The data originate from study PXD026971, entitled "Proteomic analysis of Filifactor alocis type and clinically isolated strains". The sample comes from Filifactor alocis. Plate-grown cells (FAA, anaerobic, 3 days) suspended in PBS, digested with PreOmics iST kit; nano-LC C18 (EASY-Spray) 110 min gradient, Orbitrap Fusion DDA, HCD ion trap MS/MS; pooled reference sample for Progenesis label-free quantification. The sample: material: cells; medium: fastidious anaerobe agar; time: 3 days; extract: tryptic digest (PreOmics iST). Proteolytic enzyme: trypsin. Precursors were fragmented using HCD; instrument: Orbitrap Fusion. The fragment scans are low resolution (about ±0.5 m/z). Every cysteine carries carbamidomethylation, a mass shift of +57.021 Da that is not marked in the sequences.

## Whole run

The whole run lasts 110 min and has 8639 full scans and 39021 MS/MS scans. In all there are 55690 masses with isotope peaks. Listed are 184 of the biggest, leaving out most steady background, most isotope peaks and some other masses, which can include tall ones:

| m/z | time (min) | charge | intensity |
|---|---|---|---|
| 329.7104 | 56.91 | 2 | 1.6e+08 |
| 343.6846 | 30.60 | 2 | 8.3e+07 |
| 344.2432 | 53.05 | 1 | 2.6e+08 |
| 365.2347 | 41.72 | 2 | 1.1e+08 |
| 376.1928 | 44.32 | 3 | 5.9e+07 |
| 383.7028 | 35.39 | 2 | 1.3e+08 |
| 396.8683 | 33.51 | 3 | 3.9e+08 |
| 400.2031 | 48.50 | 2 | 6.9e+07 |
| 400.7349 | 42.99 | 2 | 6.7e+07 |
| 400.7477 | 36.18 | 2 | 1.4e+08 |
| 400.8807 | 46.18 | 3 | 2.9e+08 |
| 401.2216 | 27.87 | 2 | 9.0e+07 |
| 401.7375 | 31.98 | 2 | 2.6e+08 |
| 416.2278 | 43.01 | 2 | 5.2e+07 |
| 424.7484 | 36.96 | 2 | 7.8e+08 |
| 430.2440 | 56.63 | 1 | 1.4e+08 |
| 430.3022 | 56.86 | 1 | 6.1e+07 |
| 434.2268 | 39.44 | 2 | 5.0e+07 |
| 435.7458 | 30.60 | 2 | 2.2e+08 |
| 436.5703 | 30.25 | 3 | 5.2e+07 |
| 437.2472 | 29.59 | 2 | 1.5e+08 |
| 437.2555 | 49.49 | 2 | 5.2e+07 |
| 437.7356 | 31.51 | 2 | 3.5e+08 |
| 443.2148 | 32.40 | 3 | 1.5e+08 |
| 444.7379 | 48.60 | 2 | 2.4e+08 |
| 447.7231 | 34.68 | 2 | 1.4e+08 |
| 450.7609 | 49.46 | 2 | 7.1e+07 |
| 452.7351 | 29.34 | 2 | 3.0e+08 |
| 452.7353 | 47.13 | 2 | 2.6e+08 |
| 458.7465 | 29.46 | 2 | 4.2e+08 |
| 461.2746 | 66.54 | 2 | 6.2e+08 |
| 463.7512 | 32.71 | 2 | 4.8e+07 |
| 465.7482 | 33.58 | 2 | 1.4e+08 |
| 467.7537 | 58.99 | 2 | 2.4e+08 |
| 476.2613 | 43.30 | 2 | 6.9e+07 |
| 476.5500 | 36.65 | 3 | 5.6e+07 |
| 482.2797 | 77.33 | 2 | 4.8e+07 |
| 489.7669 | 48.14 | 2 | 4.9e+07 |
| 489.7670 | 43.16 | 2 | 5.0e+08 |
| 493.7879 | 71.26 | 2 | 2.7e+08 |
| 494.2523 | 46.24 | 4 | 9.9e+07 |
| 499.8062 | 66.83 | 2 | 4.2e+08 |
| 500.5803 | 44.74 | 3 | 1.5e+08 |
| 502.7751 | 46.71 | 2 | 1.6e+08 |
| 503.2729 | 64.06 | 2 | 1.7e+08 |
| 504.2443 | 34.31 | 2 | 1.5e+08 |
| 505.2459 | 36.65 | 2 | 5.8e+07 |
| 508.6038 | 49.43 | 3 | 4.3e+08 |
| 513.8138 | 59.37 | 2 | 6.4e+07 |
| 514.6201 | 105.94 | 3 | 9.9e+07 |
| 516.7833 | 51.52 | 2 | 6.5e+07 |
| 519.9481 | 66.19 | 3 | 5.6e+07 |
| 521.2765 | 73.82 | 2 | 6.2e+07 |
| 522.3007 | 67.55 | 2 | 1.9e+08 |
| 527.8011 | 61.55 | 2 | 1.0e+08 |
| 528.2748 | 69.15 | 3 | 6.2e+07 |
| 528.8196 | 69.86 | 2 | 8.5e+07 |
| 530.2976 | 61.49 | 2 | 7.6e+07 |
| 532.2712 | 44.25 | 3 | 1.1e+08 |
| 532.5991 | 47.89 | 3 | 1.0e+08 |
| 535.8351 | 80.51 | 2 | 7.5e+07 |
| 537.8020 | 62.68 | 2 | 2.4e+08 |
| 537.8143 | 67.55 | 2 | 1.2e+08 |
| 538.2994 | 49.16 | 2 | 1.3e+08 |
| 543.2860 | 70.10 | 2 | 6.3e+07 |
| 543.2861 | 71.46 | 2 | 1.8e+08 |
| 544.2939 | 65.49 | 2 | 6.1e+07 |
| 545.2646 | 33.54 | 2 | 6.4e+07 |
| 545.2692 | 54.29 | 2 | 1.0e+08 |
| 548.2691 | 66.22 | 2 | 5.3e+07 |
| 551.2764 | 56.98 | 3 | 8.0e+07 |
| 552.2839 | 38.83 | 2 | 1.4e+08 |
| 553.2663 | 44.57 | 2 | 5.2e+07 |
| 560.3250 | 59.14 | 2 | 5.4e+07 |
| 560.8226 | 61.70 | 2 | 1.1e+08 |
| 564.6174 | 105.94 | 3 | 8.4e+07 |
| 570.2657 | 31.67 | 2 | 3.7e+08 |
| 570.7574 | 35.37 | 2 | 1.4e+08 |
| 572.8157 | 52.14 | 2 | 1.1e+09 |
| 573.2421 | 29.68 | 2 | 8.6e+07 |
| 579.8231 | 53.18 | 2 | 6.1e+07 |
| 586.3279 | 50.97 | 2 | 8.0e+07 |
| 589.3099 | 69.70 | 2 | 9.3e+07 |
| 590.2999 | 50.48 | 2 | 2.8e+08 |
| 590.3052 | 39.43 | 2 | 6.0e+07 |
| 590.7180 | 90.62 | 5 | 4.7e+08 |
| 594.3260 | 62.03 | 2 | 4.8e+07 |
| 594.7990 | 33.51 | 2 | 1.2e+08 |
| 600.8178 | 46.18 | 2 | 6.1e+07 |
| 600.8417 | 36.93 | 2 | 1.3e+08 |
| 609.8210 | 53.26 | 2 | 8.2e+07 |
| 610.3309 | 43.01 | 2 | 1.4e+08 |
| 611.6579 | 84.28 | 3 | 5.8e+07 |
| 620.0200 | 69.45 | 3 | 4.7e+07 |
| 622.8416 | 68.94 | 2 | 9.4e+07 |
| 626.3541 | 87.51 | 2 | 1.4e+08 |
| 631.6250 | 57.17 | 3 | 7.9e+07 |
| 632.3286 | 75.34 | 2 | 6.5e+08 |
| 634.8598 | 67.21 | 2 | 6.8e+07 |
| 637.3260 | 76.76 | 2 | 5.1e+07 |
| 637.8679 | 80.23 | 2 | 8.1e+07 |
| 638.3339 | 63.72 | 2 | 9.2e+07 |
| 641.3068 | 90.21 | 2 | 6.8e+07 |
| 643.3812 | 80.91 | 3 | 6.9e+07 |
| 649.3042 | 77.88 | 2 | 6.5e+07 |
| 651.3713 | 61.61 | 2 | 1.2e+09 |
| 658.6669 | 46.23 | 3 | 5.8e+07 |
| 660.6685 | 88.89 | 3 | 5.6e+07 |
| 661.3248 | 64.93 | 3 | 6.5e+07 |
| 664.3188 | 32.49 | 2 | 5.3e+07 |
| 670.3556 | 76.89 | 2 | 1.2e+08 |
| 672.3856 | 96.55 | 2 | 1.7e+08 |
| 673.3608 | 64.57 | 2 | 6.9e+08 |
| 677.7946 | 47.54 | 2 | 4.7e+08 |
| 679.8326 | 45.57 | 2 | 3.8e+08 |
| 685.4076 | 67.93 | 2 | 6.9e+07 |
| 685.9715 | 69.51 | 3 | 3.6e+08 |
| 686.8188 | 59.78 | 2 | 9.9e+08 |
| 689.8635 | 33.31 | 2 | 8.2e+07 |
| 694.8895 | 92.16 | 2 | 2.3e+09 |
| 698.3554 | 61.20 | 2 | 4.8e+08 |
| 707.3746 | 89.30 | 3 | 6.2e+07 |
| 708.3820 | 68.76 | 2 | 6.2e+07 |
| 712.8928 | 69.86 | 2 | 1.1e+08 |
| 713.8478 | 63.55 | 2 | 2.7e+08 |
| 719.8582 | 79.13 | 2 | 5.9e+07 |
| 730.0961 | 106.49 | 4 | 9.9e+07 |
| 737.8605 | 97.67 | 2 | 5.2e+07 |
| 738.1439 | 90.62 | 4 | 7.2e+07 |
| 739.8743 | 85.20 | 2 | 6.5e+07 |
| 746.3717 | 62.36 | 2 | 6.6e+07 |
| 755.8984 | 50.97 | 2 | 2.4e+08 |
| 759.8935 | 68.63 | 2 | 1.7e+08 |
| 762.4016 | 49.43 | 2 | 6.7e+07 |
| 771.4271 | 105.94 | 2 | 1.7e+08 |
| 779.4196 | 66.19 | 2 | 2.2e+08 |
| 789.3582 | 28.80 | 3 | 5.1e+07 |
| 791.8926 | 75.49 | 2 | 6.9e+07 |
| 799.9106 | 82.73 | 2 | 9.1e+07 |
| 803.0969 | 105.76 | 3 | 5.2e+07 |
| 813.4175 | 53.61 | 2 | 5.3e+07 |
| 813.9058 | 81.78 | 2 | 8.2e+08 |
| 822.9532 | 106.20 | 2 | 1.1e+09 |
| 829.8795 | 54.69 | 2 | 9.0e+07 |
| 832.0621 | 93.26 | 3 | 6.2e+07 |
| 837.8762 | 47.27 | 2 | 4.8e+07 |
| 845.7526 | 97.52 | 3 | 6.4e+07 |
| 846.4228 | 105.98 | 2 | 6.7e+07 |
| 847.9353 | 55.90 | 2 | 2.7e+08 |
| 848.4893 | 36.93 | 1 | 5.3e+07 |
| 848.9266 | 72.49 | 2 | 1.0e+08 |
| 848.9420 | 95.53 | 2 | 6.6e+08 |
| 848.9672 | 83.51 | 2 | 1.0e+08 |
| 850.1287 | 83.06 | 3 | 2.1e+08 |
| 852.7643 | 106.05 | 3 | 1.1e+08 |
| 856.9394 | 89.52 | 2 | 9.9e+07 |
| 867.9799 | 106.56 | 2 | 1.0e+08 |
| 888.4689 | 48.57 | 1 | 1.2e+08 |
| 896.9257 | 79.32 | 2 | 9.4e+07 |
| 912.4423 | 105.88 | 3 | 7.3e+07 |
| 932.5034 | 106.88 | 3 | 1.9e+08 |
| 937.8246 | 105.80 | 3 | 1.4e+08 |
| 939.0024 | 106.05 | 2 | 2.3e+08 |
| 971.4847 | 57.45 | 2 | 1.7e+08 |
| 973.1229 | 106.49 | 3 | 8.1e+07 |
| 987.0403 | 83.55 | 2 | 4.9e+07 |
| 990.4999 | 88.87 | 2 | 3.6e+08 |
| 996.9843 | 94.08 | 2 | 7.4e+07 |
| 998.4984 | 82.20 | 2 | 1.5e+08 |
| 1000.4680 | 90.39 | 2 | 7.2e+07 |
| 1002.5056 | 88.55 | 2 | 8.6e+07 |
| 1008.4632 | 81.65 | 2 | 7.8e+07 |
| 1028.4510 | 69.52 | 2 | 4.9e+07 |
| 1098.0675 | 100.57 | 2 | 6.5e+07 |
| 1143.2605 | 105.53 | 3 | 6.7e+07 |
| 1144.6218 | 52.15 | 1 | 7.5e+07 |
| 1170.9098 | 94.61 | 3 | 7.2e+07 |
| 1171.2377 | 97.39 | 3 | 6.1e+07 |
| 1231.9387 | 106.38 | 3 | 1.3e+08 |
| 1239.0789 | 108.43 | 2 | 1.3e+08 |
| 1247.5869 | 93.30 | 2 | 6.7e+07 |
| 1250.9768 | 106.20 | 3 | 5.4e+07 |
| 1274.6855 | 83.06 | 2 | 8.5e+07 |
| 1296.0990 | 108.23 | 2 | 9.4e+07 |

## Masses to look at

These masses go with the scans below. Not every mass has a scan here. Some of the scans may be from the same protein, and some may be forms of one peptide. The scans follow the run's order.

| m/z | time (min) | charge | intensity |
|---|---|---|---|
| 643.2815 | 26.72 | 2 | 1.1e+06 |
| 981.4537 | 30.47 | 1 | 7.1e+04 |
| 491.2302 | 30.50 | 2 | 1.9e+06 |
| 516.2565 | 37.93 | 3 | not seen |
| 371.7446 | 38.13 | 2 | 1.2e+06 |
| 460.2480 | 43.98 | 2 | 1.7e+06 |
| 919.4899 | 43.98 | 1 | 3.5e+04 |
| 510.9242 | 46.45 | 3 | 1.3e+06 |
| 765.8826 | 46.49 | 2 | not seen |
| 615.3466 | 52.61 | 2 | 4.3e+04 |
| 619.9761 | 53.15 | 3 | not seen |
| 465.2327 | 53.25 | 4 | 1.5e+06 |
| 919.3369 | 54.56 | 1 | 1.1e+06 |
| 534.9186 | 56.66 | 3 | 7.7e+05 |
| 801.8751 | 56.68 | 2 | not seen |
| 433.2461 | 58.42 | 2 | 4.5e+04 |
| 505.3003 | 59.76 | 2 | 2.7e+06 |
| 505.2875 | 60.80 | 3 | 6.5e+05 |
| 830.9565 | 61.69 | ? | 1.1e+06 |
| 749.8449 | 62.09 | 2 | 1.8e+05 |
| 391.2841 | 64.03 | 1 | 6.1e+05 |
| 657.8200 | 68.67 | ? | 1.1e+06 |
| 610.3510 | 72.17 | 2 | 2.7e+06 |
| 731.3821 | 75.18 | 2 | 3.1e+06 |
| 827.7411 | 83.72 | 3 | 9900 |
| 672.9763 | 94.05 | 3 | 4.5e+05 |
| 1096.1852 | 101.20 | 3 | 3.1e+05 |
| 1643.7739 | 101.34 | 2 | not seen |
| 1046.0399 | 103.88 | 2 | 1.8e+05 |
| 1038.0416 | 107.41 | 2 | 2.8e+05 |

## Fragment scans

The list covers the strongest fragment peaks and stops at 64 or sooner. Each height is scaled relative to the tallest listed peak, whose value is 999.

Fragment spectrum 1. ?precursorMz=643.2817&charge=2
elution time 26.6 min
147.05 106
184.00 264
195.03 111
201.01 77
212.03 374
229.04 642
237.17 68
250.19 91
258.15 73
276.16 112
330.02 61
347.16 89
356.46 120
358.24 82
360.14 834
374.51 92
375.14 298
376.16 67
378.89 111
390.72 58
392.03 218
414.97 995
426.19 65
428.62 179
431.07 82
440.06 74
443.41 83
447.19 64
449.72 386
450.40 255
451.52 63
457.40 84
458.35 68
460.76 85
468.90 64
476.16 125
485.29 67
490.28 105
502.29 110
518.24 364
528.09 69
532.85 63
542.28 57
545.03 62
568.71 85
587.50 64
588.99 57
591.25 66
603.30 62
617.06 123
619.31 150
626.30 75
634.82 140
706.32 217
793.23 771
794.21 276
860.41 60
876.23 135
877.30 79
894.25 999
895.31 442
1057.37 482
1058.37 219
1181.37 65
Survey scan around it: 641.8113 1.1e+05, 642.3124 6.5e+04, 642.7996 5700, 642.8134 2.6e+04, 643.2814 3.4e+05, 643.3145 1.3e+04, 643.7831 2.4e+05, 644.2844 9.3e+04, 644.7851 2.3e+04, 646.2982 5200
Assignments:
| m/z | ion |
|---|---|
| 147.05 | y1 |
| 201.01 | a2 |
| 212.03 | b2-NH3 |
| 229.04 | b2 |
| 258.15 | y2-H2O |
| 276.16 | y2 |
| 358.24 | y3-NH3 |
| 375.14 | y3 or b3-NH3 |
| 392.03 | b3 |
| 476.16 | b4-NH3 |
| 490.28 | y4 |
| 619.31 | y5 |
| 706.32 | y6 |
| 793.23 | y7 |
| 794.21 | y7 iso1 |
| 876.23 | y8-H2O |
| 894.25 | y8 |
| 895.31 | y8 iso1 |
| 1057.37 | y9 |
| 1058.37 | y9 iso1 |
Best candidate: NNYTSSEDVEK, high, 99%

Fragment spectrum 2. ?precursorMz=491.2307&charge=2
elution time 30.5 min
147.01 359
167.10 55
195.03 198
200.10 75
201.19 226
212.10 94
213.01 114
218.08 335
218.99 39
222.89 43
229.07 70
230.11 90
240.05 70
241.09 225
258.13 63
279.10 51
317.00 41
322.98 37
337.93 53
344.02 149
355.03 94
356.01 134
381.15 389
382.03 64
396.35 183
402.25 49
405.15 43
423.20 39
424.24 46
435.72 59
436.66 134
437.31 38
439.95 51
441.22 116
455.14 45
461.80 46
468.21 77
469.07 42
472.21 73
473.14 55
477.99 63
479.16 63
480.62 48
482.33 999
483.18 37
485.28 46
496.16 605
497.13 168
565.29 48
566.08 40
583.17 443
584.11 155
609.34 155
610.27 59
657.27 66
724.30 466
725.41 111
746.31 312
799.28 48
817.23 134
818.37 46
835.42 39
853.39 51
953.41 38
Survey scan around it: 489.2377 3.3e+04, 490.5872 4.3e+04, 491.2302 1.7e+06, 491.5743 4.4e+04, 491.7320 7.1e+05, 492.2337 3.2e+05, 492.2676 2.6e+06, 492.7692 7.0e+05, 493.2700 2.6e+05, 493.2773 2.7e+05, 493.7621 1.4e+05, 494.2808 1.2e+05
Assignments:
| m/z | ion |
|---|---|
| 147.01 | y1 |
| 200.10 | y2-H2O |
| 218.08 | y2 |
| 230.11 | a2 |
| 240.05 | b2-H2O |
| 241.09 | b2-NH3 |
| 258.13 | b2 |
| 355.03 | b3-H2O |
| 356.01 | b3-NH3 |
| 381.15 | y3 |
| 382.03 | y3 iso1 |
| 468.21 | b4-H2O |
| 479.16 | y4-NH3 |
| 482.33 | precursor-H2O²⁺ |
| 496.16 | y4 |
| 497.13 | y4 iso1 |
| 583.17 | b5-H2O |
| 584.11 | b5-H2O iso1 |
| 609.34 | y5 |
| 610.27 | y5 iso1 |
| 724.30 | y6 |
| 725.41 | y6 iso1 |
| 746.31 | b6-H2O |
| 817.23 | b7-H2O |
| 853.39 | y7 |
Best candidate: QEDIDYAK, high, 99%

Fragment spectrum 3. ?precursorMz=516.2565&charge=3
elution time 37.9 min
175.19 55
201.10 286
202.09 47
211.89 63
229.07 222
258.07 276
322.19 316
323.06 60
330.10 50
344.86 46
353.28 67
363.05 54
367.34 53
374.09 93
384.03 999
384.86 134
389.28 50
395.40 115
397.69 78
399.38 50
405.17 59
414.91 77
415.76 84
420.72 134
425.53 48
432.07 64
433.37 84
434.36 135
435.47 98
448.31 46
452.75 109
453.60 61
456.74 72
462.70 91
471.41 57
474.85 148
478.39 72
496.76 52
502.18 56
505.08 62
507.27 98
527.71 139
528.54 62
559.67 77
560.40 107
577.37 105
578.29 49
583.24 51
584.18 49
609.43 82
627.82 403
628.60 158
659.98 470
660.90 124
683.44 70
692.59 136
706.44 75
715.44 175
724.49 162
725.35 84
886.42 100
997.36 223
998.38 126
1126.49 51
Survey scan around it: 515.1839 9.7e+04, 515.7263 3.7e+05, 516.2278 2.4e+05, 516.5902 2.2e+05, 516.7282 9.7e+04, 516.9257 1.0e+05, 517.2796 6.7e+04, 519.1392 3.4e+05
Assignments:
| m/z | ion |
|---|---|
| 175.19 | y1 |
| 201.10 | a2 |
| 229.07 | b2 |
| 322.19 | y2 |
| 330.10 | b3 |
| 395.40 | y6²⁺ |
| 452.75 | y7²⁺ |
| 559.67 | y9²⁺ |
| 609.43 | y10²⁺ |
| 659.98 | y11²⁺ |
| 715.44 | y12-H2O²⁺ |
| 724.49 | y12²⁺ |
| 886.42 | y7-H2O or a8 |
Best candidate: VETVVDDRPVDM(+15.99)R, high, 99%

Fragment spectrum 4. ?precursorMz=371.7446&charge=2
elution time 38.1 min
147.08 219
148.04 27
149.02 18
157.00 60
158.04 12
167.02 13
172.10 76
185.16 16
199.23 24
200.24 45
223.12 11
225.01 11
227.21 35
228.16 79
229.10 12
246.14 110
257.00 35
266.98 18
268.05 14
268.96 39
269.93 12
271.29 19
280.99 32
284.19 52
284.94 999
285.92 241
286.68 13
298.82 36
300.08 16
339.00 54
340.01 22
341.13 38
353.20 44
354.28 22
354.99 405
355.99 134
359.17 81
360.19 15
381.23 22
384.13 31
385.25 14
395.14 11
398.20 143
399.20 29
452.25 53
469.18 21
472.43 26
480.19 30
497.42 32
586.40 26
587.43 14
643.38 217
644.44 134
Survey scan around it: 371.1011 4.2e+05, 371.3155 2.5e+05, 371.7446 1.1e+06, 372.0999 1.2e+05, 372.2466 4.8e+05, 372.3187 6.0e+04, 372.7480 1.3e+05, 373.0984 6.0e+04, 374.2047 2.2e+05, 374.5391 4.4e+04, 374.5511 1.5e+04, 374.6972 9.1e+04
Assignments:
| m/z | ion |
|---|---|
| 147.08 | y1 |
| 157.00 | b2 |
| 228.16 | y2-H2O |
| 246.14 | y2 |
| 341.13 | y3-H2O |
| 359.17 | y3 |
| 360.19 | y3 iso1 |
| 384.13 | b4 |
| 472.43 | y4 |
| 480.19 | b5-NH3 |
| 497.42 | b5 |
| 586.40 | y5 |
| 643.38 | y6 |
Best candidate: VGNILVK, fairly high, 90%

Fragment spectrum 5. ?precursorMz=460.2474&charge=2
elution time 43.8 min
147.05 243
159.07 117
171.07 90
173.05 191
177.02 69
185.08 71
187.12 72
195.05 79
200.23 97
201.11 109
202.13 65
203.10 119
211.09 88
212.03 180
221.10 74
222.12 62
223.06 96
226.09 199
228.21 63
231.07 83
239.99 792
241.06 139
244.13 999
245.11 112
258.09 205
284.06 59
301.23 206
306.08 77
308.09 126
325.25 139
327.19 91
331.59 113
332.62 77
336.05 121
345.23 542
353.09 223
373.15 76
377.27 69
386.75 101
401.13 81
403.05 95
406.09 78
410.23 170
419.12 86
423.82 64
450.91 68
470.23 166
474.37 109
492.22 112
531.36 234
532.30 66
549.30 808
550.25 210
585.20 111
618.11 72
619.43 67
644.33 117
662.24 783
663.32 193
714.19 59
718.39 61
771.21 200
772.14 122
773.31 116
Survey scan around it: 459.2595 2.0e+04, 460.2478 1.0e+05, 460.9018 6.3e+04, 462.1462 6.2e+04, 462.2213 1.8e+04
Assignments:
| m/z | ion |
|---|---|
| 147.05 | y1 |
| 226.09 | y2-H2O |
| 239.99 | b2-H2O |
| 244.13 | y2 |
| 258.09 | b2 |
| 327.19 | y3-H2O |
| 345.23 | y3 |
| 353.09 | b3-H2O |
| 410.23 | b4-H2O |
| 492.22 | y4 |
| 549.30 | y5 |
| 550.25 | y5 iso1 |
| 644.33 | y6-H2O |
| 662.24 | y6 |
| 663.32 | y6 iso1 |
Best candidate: EQLGFTPK, high, 98%

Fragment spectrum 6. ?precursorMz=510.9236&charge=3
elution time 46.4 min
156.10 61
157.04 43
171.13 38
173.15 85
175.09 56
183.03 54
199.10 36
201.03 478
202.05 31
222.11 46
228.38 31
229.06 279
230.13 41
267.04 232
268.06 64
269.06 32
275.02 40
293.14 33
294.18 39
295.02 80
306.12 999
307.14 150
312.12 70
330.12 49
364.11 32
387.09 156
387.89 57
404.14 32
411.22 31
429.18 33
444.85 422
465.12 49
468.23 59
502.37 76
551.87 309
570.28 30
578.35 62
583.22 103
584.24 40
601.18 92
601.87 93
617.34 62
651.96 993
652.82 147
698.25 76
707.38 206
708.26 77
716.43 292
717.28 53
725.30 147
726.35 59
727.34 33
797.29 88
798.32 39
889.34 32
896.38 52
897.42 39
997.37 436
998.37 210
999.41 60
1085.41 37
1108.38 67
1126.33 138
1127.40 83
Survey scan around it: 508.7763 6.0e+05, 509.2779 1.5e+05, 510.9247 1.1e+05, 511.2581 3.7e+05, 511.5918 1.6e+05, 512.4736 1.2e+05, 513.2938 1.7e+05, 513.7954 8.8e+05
Against scan 3, this peptide measures about 16.00 Da lighter. Recurring here: scan 3's b2, b3 and y1. Moved by the same mass, divided by the ion's charge: that scan's y2 to 306.12, y6²⁺ to 387.09, y7²⁺ to 444.85, y9²⁺ to 551.87, y10²⁺ to 601.18.
Assignments:
| m/z | ion |
|---|---|
| 175.09 | y1 |
| 201.03 | a2 |
| 229.06 | b2 |
| 306.12 | y2 |
| 312.12 | b3-H2O |
| 330.12 | b3 |
| 387.09 | y6²⁺ |
| 404.14 | y3-NH3 |
| 411.22 | b4-H2O |
| 429.18 | b4 |
| 444.85 | y7²⁺ |
| 551.87 | y9²⁺ |
| 601.18 | y10²⁺ |
| 617.34 | y5 |
| 651.96 | y11²⁺ |
| 707.38 | y12-H2O²⁺ |
| 716.43 | y12²⁺ |
Best candidate: VETVVDDRPVDMR, high, 99%

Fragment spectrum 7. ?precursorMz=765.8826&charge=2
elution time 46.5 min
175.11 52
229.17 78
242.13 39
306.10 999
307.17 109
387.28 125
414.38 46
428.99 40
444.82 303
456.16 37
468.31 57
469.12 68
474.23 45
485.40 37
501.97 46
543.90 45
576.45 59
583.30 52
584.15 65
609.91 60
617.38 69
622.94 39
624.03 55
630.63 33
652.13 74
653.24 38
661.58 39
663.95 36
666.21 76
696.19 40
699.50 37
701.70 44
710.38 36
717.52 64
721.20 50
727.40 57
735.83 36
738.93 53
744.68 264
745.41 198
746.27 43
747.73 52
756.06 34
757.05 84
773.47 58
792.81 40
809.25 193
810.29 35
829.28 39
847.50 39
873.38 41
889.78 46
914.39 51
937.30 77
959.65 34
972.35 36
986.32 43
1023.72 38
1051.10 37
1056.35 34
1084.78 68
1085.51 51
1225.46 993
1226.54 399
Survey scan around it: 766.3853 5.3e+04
Same neutral mass as scan 6, in a different charge state and at about the same time. Recurring here: that scan's b2, y1, y2, y5, y6²⁺ and y7²⁺.
Assignments:
| m/z | ion |
|---|---|
| 175.11 | y1 |
| 229.17 | b2 |
| 306.10 | y2 |
| 387.28 | y6²⁺ |
| 444.82 | y7²⁺ |
| 617.38 | y5 |
| 757.05 | precursor-H2O²⁺ |
| 773.47 | y6 |
| 1085.51 | y9-NH3 |
| 1225.46 | b11 |
| 1226.54 | b11 iso1 |
Best candidate: VETVVDDRPVDMR, high, 99%

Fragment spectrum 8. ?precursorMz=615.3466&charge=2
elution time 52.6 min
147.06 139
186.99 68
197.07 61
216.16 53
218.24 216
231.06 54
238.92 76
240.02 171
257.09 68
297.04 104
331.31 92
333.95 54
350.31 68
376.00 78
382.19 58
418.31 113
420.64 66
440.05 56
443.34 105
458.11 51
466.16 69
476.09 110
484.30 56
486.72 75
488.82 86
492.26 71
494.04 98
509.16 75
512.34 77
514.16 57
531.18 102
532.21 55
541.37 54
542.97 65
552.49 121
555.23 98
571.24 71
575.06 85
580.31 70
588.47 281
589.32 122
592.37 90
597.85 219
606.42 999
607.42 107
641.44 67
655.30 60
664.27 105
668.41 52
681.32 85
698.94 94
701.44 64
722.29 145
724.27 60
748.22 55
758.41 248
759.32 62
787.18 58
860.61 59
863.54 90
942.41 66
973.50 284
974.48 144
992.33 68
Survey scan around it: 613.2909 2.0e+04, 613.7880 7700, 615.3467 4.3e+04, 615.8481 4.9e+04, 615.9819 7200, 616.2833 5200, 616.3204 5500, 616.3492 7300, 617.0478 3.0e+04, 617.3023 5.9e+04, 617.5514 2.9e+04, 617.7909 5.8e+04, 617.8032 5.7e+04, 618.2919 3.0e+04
Assignments:
| m/z | ion |
|---|---|
| 147.06 | y1 |
| 218.24 | y2 |
| 238.92 | b2-H2O |
| 240.02 | b2-NH3 |
| 257.09 | b2 |
| 297.04 | b3-NH3 |
| 331.31 | y3 |
| 418.31 | y4 |
| 531.18 | y5 |
| 571.24 | y6-NH3 |
| 588.47 | y6 |
| 589.32 | y6 iso1 |
| 606.42 | precursor-H2O²⁺ |
| 681.32 | b8-H2O |
| 701.44 | y7 |
| 758.41 | y8 |
| 759.32 | y8 iso1 |
| 973.50 | y11 |
| 974.48 | y11 iso1 |
Best candidate: QQGGTGLGLSIAK, high, 99%

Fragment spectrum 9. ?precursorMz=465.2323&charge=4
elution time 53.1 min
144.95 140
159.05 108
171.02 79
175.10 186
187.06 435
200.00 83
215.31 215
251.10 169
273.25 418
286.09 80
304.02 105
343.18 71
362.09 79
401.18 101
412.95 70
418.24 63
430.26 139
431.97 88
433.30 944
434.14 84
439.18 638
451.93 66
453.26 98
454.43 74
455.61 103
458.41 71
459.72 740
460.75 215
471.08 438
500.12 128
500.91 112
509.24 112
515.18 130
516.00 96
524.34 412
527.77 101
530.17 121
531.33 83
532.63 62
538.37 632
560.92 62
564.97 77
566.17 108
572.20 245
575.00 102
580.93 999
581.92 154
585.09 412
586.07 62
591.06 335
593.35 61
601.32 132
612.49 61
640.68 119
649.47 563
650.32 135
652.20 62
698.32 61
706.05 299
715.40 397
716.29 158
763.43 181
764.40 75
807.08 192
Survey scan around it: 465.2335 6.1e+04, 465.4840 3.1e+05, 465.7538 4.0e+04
Assignments:
| m/z | ion |
|---|---|
| 144.95 | b2 |
| 175.10 | y1 |
| 273.25 | y4²⁺ |
| 430.26 | y3 |
| 433.30 | y10³⁺ |
| 459.72 | y7²⁺ |
| 471.08 | b9²⁺ or y11³⁺ |
| 524.34 | y8²⁺ |
| 538.37 | y13³⁺ |
| 580.93 | y9²⁺ |
| 591.06 | y15³⁺ |
| 649.47 | y10²⁺ |
| 698.32 | b7 |
| 706.05 | y11²⁺ or b13-H2O²⁺ |
| 763.43 | y12²⁺ |
| 807.08 | y13²⁺ |
Best candidate: SGTSDIHIEPFEDRVR, high, 99%

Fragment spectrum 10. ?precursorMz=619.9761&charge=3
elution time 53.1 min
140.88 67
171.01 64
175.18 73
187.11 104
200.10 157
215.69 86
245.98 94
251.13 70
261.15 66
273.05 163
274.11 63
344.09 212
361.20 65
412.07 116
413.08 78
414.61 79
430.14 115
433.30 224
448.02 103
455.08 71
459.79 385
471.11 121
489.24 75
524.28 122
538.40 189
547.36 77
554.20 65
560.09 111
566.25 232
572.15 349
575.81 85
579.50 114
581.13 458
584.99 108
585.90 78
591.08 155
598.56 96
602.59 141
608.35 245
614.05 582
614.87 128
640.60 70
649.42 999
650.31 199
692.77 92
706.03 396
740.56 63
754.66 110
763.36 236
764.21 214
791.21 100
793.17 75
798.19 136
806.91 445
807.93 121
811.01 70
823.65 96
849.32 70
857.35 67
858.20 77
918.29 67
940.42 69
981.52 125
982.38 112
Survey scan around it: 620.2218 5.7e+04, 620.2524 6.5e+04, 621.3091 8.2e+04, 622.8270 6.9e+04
Same neutral mass as scan 9, at another charge and at about the same time. Shared peaks include scan 9's y7²⁺, y8²⁺, y9²⁺, y10²⁺, y12²⁺, y13²⁺, y13³⁺ and y15³⁺.
Assignments:
| m/z | ion |
|---|---|
| 175.18 | y1 |
| 245.98 | b3 |
| 430.14 | y3 or b5-H2O |
| 448.02 | b5 |
| 459.79 | y7²⁺ |
| 471.11 | b9²⁺ or y11³⁺ |
| 524.28 | y8²⁺ |
| 538.40 | y13³⁺ |
| 572.15 | y14³⁺ |
| 581.13 | y9²⁺ |
| 591.08 | y15³⁺ |
| 614.05 | precursor-H2O³⁺ |
| 649.42 | y10²⁺ |
| 706.03 | y11²⁺ |
| 763.36 | y12²⁺ |
| 806.91 | y13²⁺ |
| 857.35 | y14²⁺ |
| 918.29 | y7 |
| 940.42 | b9 |
Best candidate: SGTSDIHIEPFEDRVR, high, 99%

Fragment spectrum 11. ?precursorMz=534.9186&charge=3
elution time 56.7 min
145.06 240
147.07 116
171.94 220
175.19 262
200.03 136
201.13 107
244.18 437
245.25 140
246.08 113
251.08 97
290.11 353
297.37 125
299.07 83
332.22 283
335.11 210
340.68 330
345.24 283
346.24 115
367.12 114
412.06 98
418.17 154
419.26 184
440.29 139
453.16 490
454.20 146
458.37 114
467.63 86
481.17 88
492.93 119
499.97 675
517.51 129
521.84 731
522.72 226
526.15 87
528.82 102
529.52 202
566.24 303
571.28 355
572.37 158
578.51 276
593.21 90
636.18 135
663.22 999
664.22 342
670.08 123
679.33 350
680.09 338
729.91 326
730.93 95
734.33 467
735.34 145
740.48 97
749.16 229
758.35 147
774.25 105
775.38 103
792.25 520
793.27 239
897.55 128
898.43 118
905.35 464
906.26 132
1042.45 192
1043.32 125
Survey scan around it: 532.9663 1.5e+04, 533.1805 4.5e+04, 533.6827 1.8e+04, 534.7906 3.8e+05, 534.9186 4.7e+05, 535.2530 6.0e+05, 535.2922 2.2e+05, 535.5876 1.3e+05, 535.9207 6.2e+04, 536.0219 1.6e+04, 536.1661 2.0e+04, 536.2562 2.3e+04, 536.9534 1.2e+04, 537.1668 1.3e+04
Compared with scan 9, the neutral mass is about 255.17 Da lighter. Recurring here: that scan's b2 and y1. Shifted by that mass, divided by the ion's charge: that scan's y7²⁺ to 332.22 (y5²⁺ here), y9²⁺ to 453.16 (y7²⁺ here), y10²⁺ to 521.84 (y8²⁺ here), y12²⁺ to 636.18 (y10²⁺ here), y13²⁺ to 679.33 (y11²⁺ here).
Assignments:
| m/z | ion |
|---|---|
| 145.06 | b2 |
| 175.19 | y1 |
| 290.11 | y2 |
| 332.22 | y5²⁺ |
| 340.68 | b7-H2O²⁺ |
| 419.26 | y3 |
| 453.16 | y7²⁺ |
| 521.84 | y8²⁺ |
| 566.24 | y4 |
| 578.51 | y9²⁺ |
| 593.21 | b11²⁺ |
| 636.18 | y10²⁺ |
| 663.22 | y5 |
| 664.22 | y5 iso1 |
| 679.33 | y11²⁺ |
| 729.91 | y12²⁺ |
| 758.35 | y13²⁺ |
| 774.25 | y6-H2O |
| 792.25 | y6 |
| 793.27 | y6 iso1 |
| 905.35 | y7 |
| 906.26 | y7 iso1 |
| 1042.45 | y8 |
| 1043.32 | y8 iso1 |
Best candidate: SGTSDIHIEPFEDR, high, 99%

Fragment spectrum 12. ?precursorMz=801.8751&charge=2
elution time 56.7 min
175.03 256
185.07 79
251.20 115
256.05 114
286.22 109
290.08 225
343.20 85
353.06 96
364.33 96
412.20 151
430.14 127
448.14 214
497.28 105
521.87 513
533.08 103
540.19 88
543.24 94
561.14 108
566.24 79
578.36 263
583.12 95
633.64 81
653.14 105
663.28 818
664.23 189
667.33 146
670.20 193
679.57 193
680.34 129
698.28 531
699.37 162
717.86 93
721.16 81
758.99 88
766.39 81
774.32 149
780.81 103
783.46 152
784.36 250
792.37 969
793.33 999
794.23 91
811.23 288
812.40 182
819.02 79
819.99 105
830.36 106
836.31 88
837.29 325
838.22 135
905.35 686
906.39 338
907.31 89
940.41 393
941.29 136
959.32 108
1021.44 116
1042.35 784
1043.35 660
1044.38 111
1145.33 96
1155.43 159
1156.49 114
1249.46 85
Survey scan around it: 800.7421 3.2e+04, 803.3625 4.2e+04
The same neutral mass as scan 11, at another charge and at about the same time. Shared peaks include scan 11's y2, y4, y5, y6, y7, y8, y8²⁺ and y9²⁺.
Assignments:
| m/z | ion |
|---|---|
| 175.03 | y1 |
| 290.08 | y2 |
| 430.14 | b5-H2O |
| 448.14 | b5 |
| 521.87 | y8²⁺ |
| 543.24 | b6-H2O |
| 561.14 | b6 |
| 566.24 | y4 |
| 578.36 | y9²⁺ |
| 663.28 | y5 |
| 664.23 | y5 iso1 |
| 698.28 | b7 |
| 699.37 | b7 iso1 |
| 774.32 | y6-H2O |
| 792.37 | y6 |
| 811.23 | b8 |
| 812.40 | b8 iso1 |
| 905.35 | y7 |
| 906.39 | y7 iso1 |
| 940.41 | b9 |
| 941.29 | b9 iso1 |
| 1042.35 | y8 |
| 1043.35 | y8 iso1 |
| 1155.43 | y9 |
| 1156.49 | y9 iso1 |
Best candidate: SGTSDIHIEPFEDR, high, 99%

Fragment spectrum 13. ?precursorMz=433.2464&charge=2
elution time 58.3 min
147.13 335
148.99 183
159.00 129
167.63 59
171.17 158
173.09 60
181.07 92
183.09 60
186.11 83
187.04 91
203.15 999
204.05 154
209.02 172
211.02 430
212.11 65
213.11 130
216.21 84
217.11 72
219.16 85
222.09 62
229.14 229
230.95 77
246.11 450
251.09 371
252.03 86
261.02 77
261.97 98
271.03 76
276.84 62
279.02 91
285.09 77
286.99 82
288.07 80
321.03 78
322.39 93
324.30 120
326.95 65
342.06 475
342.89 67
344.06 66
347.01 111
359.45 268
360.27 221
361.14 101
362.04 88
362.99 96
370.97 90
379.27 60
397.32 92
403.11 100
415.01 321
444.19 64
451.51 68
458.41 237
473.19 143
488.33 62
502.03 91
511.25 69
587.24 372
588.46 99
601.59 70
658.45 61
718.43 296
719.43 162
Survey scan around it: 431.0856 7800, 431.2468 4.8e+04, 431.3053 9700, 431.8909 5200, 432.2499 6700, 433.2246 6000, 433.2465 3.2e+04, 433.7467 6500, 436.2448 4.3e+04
Assignments:
| m/z | ion |
|---|---|
| 147.13 | y1 |
| 229.14 | y2-NH3 |
| 246.11 | y2 |
| 251.09 | a2 |
| 261.02 | b2-H2O |
| 279.02 | b2 |
| 359.45 | y3 |
| 458.41 | y4 |
| 587.24 | y5 |
| 718.43 | y6 |
Best candidate: FMEVIVK, high, 98%

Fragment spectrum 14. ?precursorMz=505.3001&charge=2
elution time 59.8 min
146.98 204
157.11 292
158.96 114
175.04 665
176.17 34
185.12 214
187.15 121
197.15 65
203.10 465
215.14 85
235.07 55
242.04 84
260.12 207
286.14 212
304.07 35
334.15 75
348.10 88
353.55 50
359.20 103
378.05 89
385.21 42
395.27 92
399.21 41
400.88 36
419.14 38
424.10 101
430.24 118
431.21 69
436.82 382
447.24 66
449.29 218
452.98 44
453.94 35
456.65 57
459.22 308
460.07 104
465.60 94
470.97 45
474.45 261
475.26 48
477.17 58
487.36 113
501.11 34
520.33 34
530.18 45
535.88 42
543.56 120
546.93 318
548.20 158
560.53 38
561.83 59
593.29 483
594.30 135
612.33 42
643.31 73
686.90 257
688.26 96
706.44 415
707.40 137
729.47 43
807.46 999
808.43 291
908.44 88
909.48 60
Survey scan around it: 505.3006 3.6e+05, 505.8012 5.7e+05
Assignments:
| m/z | ion |
|---|---|
| 146.98 | y1 |
| 175.04 | a2 |
| 185.12 | b2-H2O |
| 203.10 | b2 |
| 242.04 | y2-H2O |
| 260.12 | y2 |
| 286.14 | b3-H2O |
| 304.07 | b3 |
| 359.20 | y3 |
| 399.21 | b4-H2O |
| 430.24 | y4 |
| 593.29 | y5 |
| 594.30 | y5 iso1 |
| 706.44 | y6 |
| 707.40 | y6 iso1 |
| 807.46 | y7 |
| 808.43 | y7 iso1 |
| 908.44 | y8 |
| 909.48 | y8 iso1 |
Best candidate: TTTLYAVLK, high, 99%

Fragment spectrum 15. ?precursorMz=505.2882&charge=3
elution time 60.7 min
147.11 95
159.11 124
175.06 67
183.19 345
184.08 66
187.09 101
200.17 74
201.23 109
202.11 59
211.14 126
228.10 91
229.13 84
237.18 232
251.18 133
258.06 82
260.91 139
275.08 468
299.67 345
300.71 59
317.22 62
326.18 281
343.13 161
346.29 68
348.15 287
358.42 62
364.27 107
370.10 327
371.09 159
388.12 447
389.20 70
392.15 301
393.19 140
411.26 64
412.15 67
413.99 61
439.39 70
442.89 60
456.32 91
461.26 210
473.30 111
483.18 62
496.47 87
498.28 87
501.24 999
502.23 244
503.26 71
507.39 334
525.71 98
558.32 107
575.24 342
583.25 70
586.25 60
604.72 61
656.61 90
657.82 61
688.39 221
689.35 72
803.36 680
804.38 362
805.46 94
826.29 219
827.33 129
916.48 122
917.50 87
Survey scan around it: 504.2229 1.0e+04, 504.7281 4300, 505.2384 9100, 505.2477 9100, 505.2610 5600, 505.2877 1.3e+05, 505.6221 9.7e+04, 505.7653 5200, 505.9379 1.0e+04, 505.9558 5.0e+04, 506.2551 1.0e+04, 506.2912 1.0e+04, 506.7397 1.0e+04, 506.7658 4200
Assignments:
| m/z | ion |
|---|---|
| 147.11 | y1 |
| 251.18 | b4²⁺ |
| 275.08 | b2 |
| 299.67 | b5²⁺ |
| 348.15 | y3 |
| 370.10 | b3-H2O |
| 388.12 | b3 |
| 389.20 | b3 iso1 |
| 461.26 | y4 |
| 483.18 | b4-H2O |
| 498.28 | y9-H2O²⁺ |
| 501.24 | b4 |
| 502.23 | b4 iso1 |
| 507.39 | y9²⁺ |
| 575.24 | y5 |
| 688.39 | y6 |
| 689.35 | y6 iso1 |
| 803.36 | y7 |
| 804.38 | y7 iso1 |
| 826.29 | b7 |
| 827.33 | b7 iso1 |
| 916.48 | y8 |
| 917.50 | y8 iso1 |
Best candidate: HHLIPIDINLSNK, high, 99%

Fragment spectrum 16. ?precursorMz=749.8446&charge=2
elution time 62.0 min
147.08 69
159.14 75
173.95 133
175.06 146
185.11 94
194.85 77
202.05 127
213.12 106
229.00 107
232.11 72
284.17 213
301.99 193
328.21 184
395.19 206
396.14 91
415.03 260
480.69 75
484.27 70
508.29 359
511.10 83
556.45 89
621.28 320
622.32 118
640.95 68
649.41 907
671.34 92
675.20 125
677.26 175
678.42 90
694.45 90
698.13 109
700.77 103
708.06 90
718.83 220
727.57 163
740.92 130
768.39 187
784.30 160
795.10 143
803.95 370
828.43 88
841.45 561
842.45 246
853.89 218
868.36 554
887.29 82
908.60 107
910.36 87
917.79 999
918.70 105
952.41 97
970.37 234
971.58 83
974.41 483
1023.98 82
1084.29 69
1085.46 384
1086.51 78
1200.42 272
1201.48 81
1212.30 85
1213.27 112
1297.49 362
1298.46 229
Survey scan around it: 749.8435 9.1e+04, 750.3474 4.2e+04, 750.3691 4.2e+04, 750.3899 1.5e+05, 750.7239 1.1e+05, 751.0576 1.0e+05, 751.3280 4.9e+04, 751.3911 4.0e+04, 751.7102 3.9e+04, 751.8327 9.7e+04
Assignments:
| m/z | ion |
|---|---|
| 173.95 | a2 |
| 175.06 | y1 |
| 185.11 | b2-NH3 |
| 202.05 | b2 |
| 232.11 | y2 |
| 395.19 | y3 |
| 508.29 | y4 |
| 511.10 | b5-H2O |
| 621.28 | y5 |
| 622.32 | y5 iso1 |
| 649.41 | y11²⁺ |
| 698.13 | b7-NH3 |
| 740.92 | precursor-H2O²⁺ |
| 784.30 | y6 |
| 841.45 | y7 |
| 842.45 | y7 iso1 |
| 952.41 | y8-H2O |
| 970.37 | y8 |
| 1085.46 | y9 |
| 1200.42 | y10 |
| 1201.48 | y10 iso1 |
| 1297.49 | y11 |
| 1298.46 | y11 iso1 |
Best candidate: NSPDDEGYIIYGR, high, 99%

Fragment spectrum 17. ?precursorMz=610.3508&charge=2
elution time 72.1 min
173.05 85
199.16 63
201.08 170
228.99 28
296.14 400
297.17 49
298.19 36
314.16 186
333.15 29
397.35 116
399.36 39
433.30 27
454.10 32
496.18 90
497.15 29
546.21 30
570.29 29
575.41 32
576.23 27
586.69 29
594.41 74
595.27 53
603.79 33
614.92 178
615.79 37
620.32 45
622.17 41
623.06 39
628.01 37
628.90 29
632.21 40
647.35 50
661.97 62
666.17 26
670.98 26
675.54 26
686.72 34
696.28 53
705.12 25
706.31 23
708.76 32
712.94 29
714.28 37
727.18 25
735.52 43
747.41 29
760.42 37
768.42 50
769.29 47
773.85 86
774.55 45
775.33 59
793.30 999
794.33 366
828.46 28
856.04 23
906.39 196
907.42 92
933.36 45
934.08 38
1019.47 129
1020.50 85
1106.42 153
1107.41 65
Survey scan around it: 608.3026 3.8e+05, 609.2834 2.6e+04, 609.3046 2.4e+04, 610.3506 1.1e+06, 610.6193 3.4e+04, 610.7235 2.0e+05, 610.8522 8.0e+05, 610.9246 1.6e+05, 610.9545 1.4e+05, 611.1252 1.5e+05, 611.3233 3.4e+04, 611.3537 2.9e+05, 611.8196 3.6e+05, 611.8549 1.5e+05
Assignments:
| m/z | ion |
|---|---|
| 173.05 | a2 |
| 201.08 | b2 |
| 296.14 | b3-H2O |
| 314.16 | b3 |
| 333.15 | y3 |
| 397.35 | y7²⁺ |
| 496.18 | y4 |
| 497.15 | y4 iso1 |
| 696.28 | y6 |
| 775.33 | y7-H2O |
| 793.30 | y7 |
| 794.33 | y7 iso1 |
| 906.39 | y8 |
| 907.42 | y8 iso1 |
| 1019.47 | y9 |
| 1020.50 | y9 iso1 |
| 1106.42 | y10 |
| 1107.41 | y10 iso1 |
Best candidate: ISILPTVYGEK, high, 99%

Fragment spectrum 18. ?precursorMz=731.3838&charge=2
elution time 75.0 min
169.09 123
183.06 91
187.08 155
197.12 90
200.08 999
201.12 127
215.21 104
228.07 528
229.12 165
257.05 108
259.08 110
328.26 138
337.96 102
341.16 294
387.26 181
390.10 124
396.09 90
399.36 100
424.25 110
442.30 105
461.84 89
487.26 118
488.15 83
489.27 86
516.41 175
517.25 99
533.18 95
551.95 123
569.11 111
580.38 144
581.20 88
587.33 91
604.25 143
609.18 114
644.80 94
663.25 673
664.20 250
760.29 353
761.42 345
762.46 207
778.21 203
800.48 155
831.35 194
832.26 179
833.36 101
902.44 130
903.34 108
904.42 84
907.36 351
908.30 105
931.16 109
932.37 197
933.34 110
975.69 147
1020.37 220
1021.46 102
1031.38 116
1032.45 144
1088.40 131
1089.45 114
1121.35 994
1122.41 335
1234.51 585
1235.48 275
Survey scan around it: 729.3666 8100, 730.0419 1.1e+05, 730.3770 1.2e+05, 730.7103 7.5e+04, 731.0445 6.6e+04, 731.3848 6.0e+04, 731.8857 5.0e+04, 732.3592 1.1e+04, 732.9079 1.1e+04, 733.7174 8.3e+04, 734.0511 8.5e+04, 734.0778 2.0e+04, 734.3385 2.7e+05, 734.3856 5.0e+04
Assignments:
| m/z | ion |
|---|---|
| 200.08 | a2 |
| 228.07 | b2 |
| 337.96 | y2 |
| 341.16 | b3 |
| 424.25 | b4-H2O |
| 442.30 | b4 |
| 663.25 | y5 |
| 664.20 | y5 iso1 |
| 778.21 | y6 |
| 907.36 | y7 |
| 908.30 | y7 iso1 |
| 1020.37 | y8 |
| 1021.46 | y8 iso1 |
| 1121.35 | y9 |
| 1122.41 | y9 iso1 |
| 1234.51 | y10 |
| 1235.48 | y10 iso1 |
Best candidate: NIITLEDPVEYR, high, 99%

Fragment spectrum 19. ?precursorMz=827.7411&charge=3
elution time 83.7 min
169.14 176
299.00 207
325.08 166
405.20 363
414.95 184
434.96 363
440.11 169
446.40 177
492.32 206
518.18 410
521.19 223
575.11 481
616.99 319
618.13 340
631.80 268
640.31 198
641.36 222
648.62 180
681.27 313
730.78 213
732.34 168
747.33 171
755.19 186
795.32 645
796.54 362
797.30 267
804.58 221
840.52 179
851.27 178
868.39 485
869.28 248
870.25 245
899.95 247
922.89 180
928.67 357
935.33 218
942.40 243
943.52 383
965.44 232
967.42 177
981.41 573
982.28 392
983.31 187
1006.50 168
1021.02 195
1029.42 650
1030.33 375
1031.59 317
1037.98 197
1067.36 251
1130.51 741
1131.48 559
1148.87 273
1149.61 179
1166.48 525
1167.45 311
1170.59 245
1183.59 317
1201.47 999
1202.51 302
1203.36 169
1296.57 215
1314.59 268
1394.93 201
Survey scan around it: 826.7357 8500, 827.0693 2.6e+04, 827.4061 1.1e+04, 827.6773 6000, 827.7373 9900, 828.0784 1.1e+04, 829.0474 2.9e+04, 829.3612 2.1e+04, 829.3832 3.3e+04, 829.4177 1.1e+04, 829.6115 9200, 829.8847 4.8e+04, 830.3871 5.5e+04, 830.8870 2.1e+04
Assignments:
| m/z | ion |
|---|---|
| 405.20 | y3 |
| 434.96 | b8²⁺ |
| 518.18 | y4 |
| 640.31 | b12²⁺ |
| 681.27 | y5 |
| 732.34 | y19³⁺ |
| 795.32 | y6 |
| 851.27 | b8-NH3 |
| 868.39 | b8 |
| 869.28 | b8 iso1 |
| 928.67 | y16²⁺ |
| 942.40 | y7 |
| 981.41 | b9 |
| 982.28 | b9 iso1 |
| 1029.42 | y8 |
| 1030.33 | y8 iso1 |
| 1130.51 | y9 |
| 1131.48 | y9 iso1 |
| 1166.48 | b11 |
| 1167.45 | b11 iso1 |
| 1201.47 | y10 |
| 1202.51 | y10 iso1 |
| 1296.57 | y11-H2O |
| 1314.59 | y11 |
Best candidate: ATIHSNDEIGQLATSFNYLTER via the M+1 peak, high, 99%

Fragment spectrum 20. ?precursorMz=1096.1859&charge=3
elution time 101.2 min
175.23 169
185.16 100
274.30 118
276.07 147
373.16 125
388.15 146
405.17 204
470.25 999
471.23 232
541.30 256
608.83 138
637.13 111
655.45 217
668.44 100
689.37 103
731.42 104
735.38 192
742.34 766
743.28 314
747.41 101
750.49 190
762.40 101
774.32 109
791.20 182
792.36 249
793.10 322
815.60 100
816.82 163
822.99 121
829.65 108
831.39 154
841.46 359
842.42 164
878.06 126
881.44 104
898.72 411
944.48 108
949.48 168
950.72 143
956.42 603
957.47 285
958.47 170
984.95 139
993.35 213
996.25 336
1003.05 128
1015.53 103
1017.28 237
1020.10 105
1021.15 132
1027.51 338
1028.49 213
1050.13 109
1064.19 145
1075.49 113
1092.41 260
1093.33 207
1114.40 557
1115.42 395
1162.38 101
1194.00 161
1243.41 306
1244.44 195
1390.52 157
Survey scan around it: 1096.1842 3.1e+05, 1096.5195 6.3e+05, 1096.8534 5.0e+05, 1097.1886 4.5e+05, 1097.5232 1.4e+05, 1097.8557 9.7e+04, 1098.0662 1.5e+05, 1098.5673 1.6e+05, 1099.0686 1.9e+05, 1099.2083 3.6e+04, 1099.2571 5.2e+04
Assignments:
| m/z | ion |
|---|---|
| 185.16 | b2 |
| 373.16 | y3 |
| 470.25 | y4 |
| 471.23 | y4 iso1 |
| 541.30 | y5 |
| 655.45 | y6 |
| 742.34 | y7 |
| 743.28 | y7 iso1 |
| 774.32 | b7-NH3 |
| 791.20 | b7 |
| 841.46 | y8 |
| 842.42 | y8 iso1 |
| 956.42 | y9 |
| 957.47 | y9 iso1 |
| 993.35 | b9 |
| 1027.51 | y10 |
| 1028.49 | y10 iso1 |
| 1075.49 | b10-NH3 |
| 1092.41 | b10 |
| 1093.33 | b10 iso1 |
| 1114.40 | y11 |
| 1115.42 | y11 iso1 |
| 1243.41 | y12 |
| 1244.44 | y12 iso1 |
| 1390.52 | y13 |
Best candidate: AIAEYNESDVSVDVFQEFESADVSNAPVVR, high, 99%

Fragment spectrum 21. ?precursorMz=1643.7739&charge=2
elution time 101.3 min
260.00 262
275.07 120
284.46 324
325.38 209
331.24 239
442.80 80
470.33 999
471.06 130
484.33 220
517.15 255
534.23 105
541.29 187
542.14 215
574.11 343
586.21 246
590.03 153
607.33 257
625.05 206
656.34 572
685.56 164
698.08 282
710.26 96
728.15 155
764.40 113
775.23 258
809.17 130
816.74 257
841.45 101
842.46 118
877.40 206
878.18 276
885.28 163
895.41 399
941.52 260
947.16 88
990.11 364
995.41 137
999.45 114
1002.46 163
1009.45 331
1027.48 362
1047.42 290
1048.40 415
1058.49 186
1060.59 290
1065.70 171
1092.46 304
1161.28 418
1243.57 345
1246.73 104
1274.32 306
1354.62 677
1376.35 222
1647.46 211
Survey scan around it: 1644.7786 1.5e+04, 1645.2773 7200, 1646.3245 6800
The same neutral mass as scan 20, at another charge and at about the same time. Shared peaks include scan 20's b10, y4, y5, y8, y10 and y12.
Assignments:
| m/z | ion |
|---|---|
| 470.33 | y4 |
| 541.29 | y5 |
| 841.45 | y8 |
| 1009.45 | y10-H2O |
| 1027.48 | y10 |
| 1092.46 | b10 |
| 1243.57 | y12 |
Best candidate: AIAEYNESDVSVDVFQEFESADVSNAPVVR, fairly high, 90%

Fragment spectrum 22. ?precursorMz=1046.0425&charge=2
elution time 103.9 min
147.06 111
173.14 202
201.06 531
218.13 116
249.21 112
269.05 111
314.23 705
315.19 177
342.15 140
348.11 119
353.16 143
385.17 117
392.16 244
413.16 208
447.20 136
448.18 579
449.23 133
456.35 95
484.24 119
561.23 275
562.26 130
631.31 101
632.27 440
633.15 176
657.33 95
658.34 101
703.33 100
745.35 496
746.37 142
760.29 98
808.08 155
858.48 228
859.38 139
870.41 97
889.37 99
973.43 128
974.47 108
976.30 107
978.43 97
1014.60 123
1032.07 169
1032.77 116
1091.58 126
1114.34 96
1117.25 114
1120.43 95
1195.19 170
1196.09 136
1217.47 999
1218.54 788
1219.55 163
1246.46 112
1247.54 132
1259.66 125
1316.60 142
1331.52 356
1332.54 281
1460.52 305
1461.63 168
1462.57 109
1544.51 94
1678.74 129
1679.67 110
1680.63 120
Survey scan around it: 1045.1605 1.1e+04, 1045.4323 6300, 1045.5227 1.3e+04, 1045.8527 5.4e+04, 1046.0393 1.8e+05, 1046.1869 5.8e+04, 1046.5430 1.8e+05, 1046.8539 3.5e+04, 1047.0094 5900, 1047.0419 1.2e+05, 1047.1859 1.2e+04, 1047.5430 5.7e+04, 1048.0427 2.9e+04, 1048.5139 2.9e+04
Assignments:
| m/z | ion |
|---|---|
| 147.06 | y1 |
| 173.14 | a2 |
| 201.06 | b2 |
| 218.13 | y2 |
| 314.23 | b3 |
| 385.17 | a4 |
| 413.16 | b4 |
| 448.18 | y4 |
| 449.23 | y4 iso1 |
| 456.35 | a5 |
| 484.24 | b5 |
| 561.23 | y5 |
| 562.26 | y5 iso1 |
| 631.31 | b6 |
| 632.27 | y6 |
| 633.15 | y6 iso1 |
| 657.33 | y12-H2O²⁺ |
| 745.35 | y7 |
| 746.37 | y7 iso1 |
| 760.29 | b7 |
| 858.48 | y8 |
| 859.38 | y8 iso1 |
| 889.37 | y16²⁺ |
| 973.43 | y9 |
| 1120.43 | y10 |
| 1217.47 | y11 |
| 1218.54 | y11 iso1 |
| 1331.52 | y12 |
| 1332.54 | y12 iso1 |
| 1460.52 | y13 |
| 1461.63 | y13 iso1 |
| 1678.74 | y15 |
| 1679.67 | y15 iso1 |
Best candidate: SLIVAM(+15.99)ENPFDILAIDDAK, high, 99%

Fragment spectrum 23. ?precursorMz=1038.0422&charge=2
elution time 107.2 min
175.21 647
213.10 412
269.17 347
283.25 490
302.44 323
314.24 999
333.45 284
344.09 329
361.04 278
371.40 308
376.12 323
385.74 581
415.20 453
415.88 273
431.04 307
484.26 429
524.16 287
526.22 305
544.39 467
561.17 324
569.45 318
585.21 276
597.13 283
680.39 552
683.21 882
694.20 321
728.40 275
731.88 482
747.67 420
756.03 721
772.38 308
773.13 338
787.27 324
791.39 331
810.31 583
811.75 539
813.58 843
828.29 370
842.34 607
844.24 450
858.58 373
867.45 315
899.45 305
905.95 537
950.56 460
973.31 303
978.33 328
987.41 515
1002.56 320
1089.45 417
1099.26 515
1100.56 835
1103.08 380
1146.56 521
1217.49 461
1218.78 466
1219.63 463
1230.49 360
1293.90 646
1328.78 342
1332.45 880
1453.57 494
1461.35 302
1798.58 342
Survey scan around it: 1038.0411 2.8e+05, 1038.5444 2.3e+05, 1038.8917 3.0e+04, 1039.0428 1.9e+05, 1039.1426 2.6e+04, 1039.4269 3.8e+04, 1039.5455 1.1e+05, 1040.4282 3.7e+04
Compared with scan 22, the neutral mass is about 16.00 Da lighter. Recurring here: scan 22's b3, b5, y5 and y9.
Assignments:
| m/z | ion |
|---|---|
| 314.24 | b3 |
| 333.45 | y3 |
| 484.26 | b5 |
| 561.17 | y5 |
| 597.13 | b6-H2O |
| 728.40 | y7-NH3 |
| 858.58 | y8 or b8 |
| 973.31 | y9 |
| 1217.49 | y11 or b11 |
Best candidate: SLIVAMENPFDILAIDDAK, fairly high, 90%

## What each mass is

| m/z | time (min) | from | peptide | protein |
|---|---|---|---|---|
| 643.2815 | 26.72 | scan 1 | NNYTSSEDVEK | Type II/IV secretion system protein (D6GS70) |
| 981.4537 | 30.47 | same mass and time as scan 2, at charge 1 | QEDIDYAK | Type II/IV secretion system protein (D6GS70) |
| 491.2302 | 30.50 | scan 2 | QEDIDYAK | Type II/IV secretion system protein (D6GS70) |
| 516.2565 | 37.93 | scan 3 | VETVVDDRPVDM(+15.99)R | Type II/IV secretion system protein (D6GS70) |
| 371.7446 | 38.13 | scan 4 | VGNILVK | Type II/IV secretion system protein (D6GS70) |
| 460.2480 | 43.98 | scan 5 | EQLGFTPK | Type II/IV secretion system protein (D6GS70) |
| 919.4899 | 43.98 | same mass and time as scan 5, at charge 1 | EQLGFTPK | Type II/IV secretion system protein (D6GS70) |
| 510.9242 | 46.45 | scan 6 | VETVVDDRPVDMR | Type II/IV secretion system protein (D6GS70) |
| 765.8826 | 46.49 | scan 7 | VETVVDDRPVDMR | Type II/IV secretion system protein (D6GS70) |
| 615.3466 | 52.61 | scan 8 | QQGGTGLGLSIAK | histidine kinase (D6GSX7) |
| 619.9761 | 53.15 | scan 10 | SGTSDIHIEPFEDRVR | Type II/IV secretion system protein (D6GS70) |
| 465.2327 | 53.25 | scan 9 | SGTSDIHIEPFEDRVR | Type II/IV secretion system protein (D6GS70) |
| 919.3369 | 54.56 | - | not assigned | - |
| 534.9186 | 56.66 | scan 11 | SGTSDIHIEPFEDR | Type II/IV secretion system protein (D6GS70) |
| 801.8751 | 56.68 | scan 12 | SGTSDIHIEPFEDR | Type II/IV secretion system protein (D6GS70) |
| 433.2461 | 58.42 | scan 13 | FMEVIVK | histidine kinase (D6GSX7) |
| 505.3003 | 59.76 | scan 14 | TTTLYAVLK | Type II/IV secretion system protein (D6GS70) |
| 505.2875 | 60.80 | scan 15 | HHLIPIDINLSNK | Type II/IV secretion system protein (D6GS70) |
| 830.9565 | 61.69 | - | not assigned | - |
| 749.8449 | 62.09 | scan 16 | NSPDDEGYIIYGR | histidine kinase (D6GSX7) |
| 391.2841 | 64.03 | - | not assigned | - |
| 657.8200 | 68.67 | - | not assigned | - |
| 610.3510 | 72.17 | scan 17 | ISILPTVYGEK | Type II/IV secretion system protein (D6GS70) |
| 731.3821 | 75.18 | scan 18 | NIITLEDPVEYR | Type II/IV secretion system protein (D6GS70) |
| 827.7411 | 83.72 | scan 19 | ATIHSNDEIGQLATSFNYLTER via the M+1 peak | histidine kinase (D6GSX7) |
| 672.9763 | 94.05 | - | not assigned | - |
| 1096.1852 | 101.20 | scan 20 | AIAEYNESDVSVDVFQEFESADVSNAPVVR | Type II/IV secretion system protein (D6GS70) |
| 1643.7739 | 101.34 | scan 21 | AIAEYNESDVSVDVFQEFESADVSNAPVVR | Type II/IV secretion system protein (D6GS70) |
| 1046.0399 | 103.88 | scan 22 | SLIVAM(+15.99)ENPFDILAIDDAK | Type II/IV secretion system protein (D6GS70) |
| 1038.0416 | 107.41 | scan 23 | SLIVAMENPFDILAIDDAK | Type II/IV secretion system protein (D6GS70) |

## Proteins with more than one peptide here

- Scans 1, 2, 3, 4, 5, 6, 7, 9, 10, 11, 12, 14, 15, 17, 18, 20, 21, 22 and 23: 13 peptides of Type II/IV secretion system protein (HMPREF0389_00426, D6GS70). These scans cover residues 3-9, 15-22, 83-114, 137-177, 189-204, 250-273, 289-296, 323-331 and 339-350 of its 556 residues.
- Scans 8, 13, 16 and 19: 4 peptides of histidine kinase (HMPREF0389_01214, D6GSX7). These scans cover residues 149-161, 223-244, 414-420 and 557-569 of its 602 residues.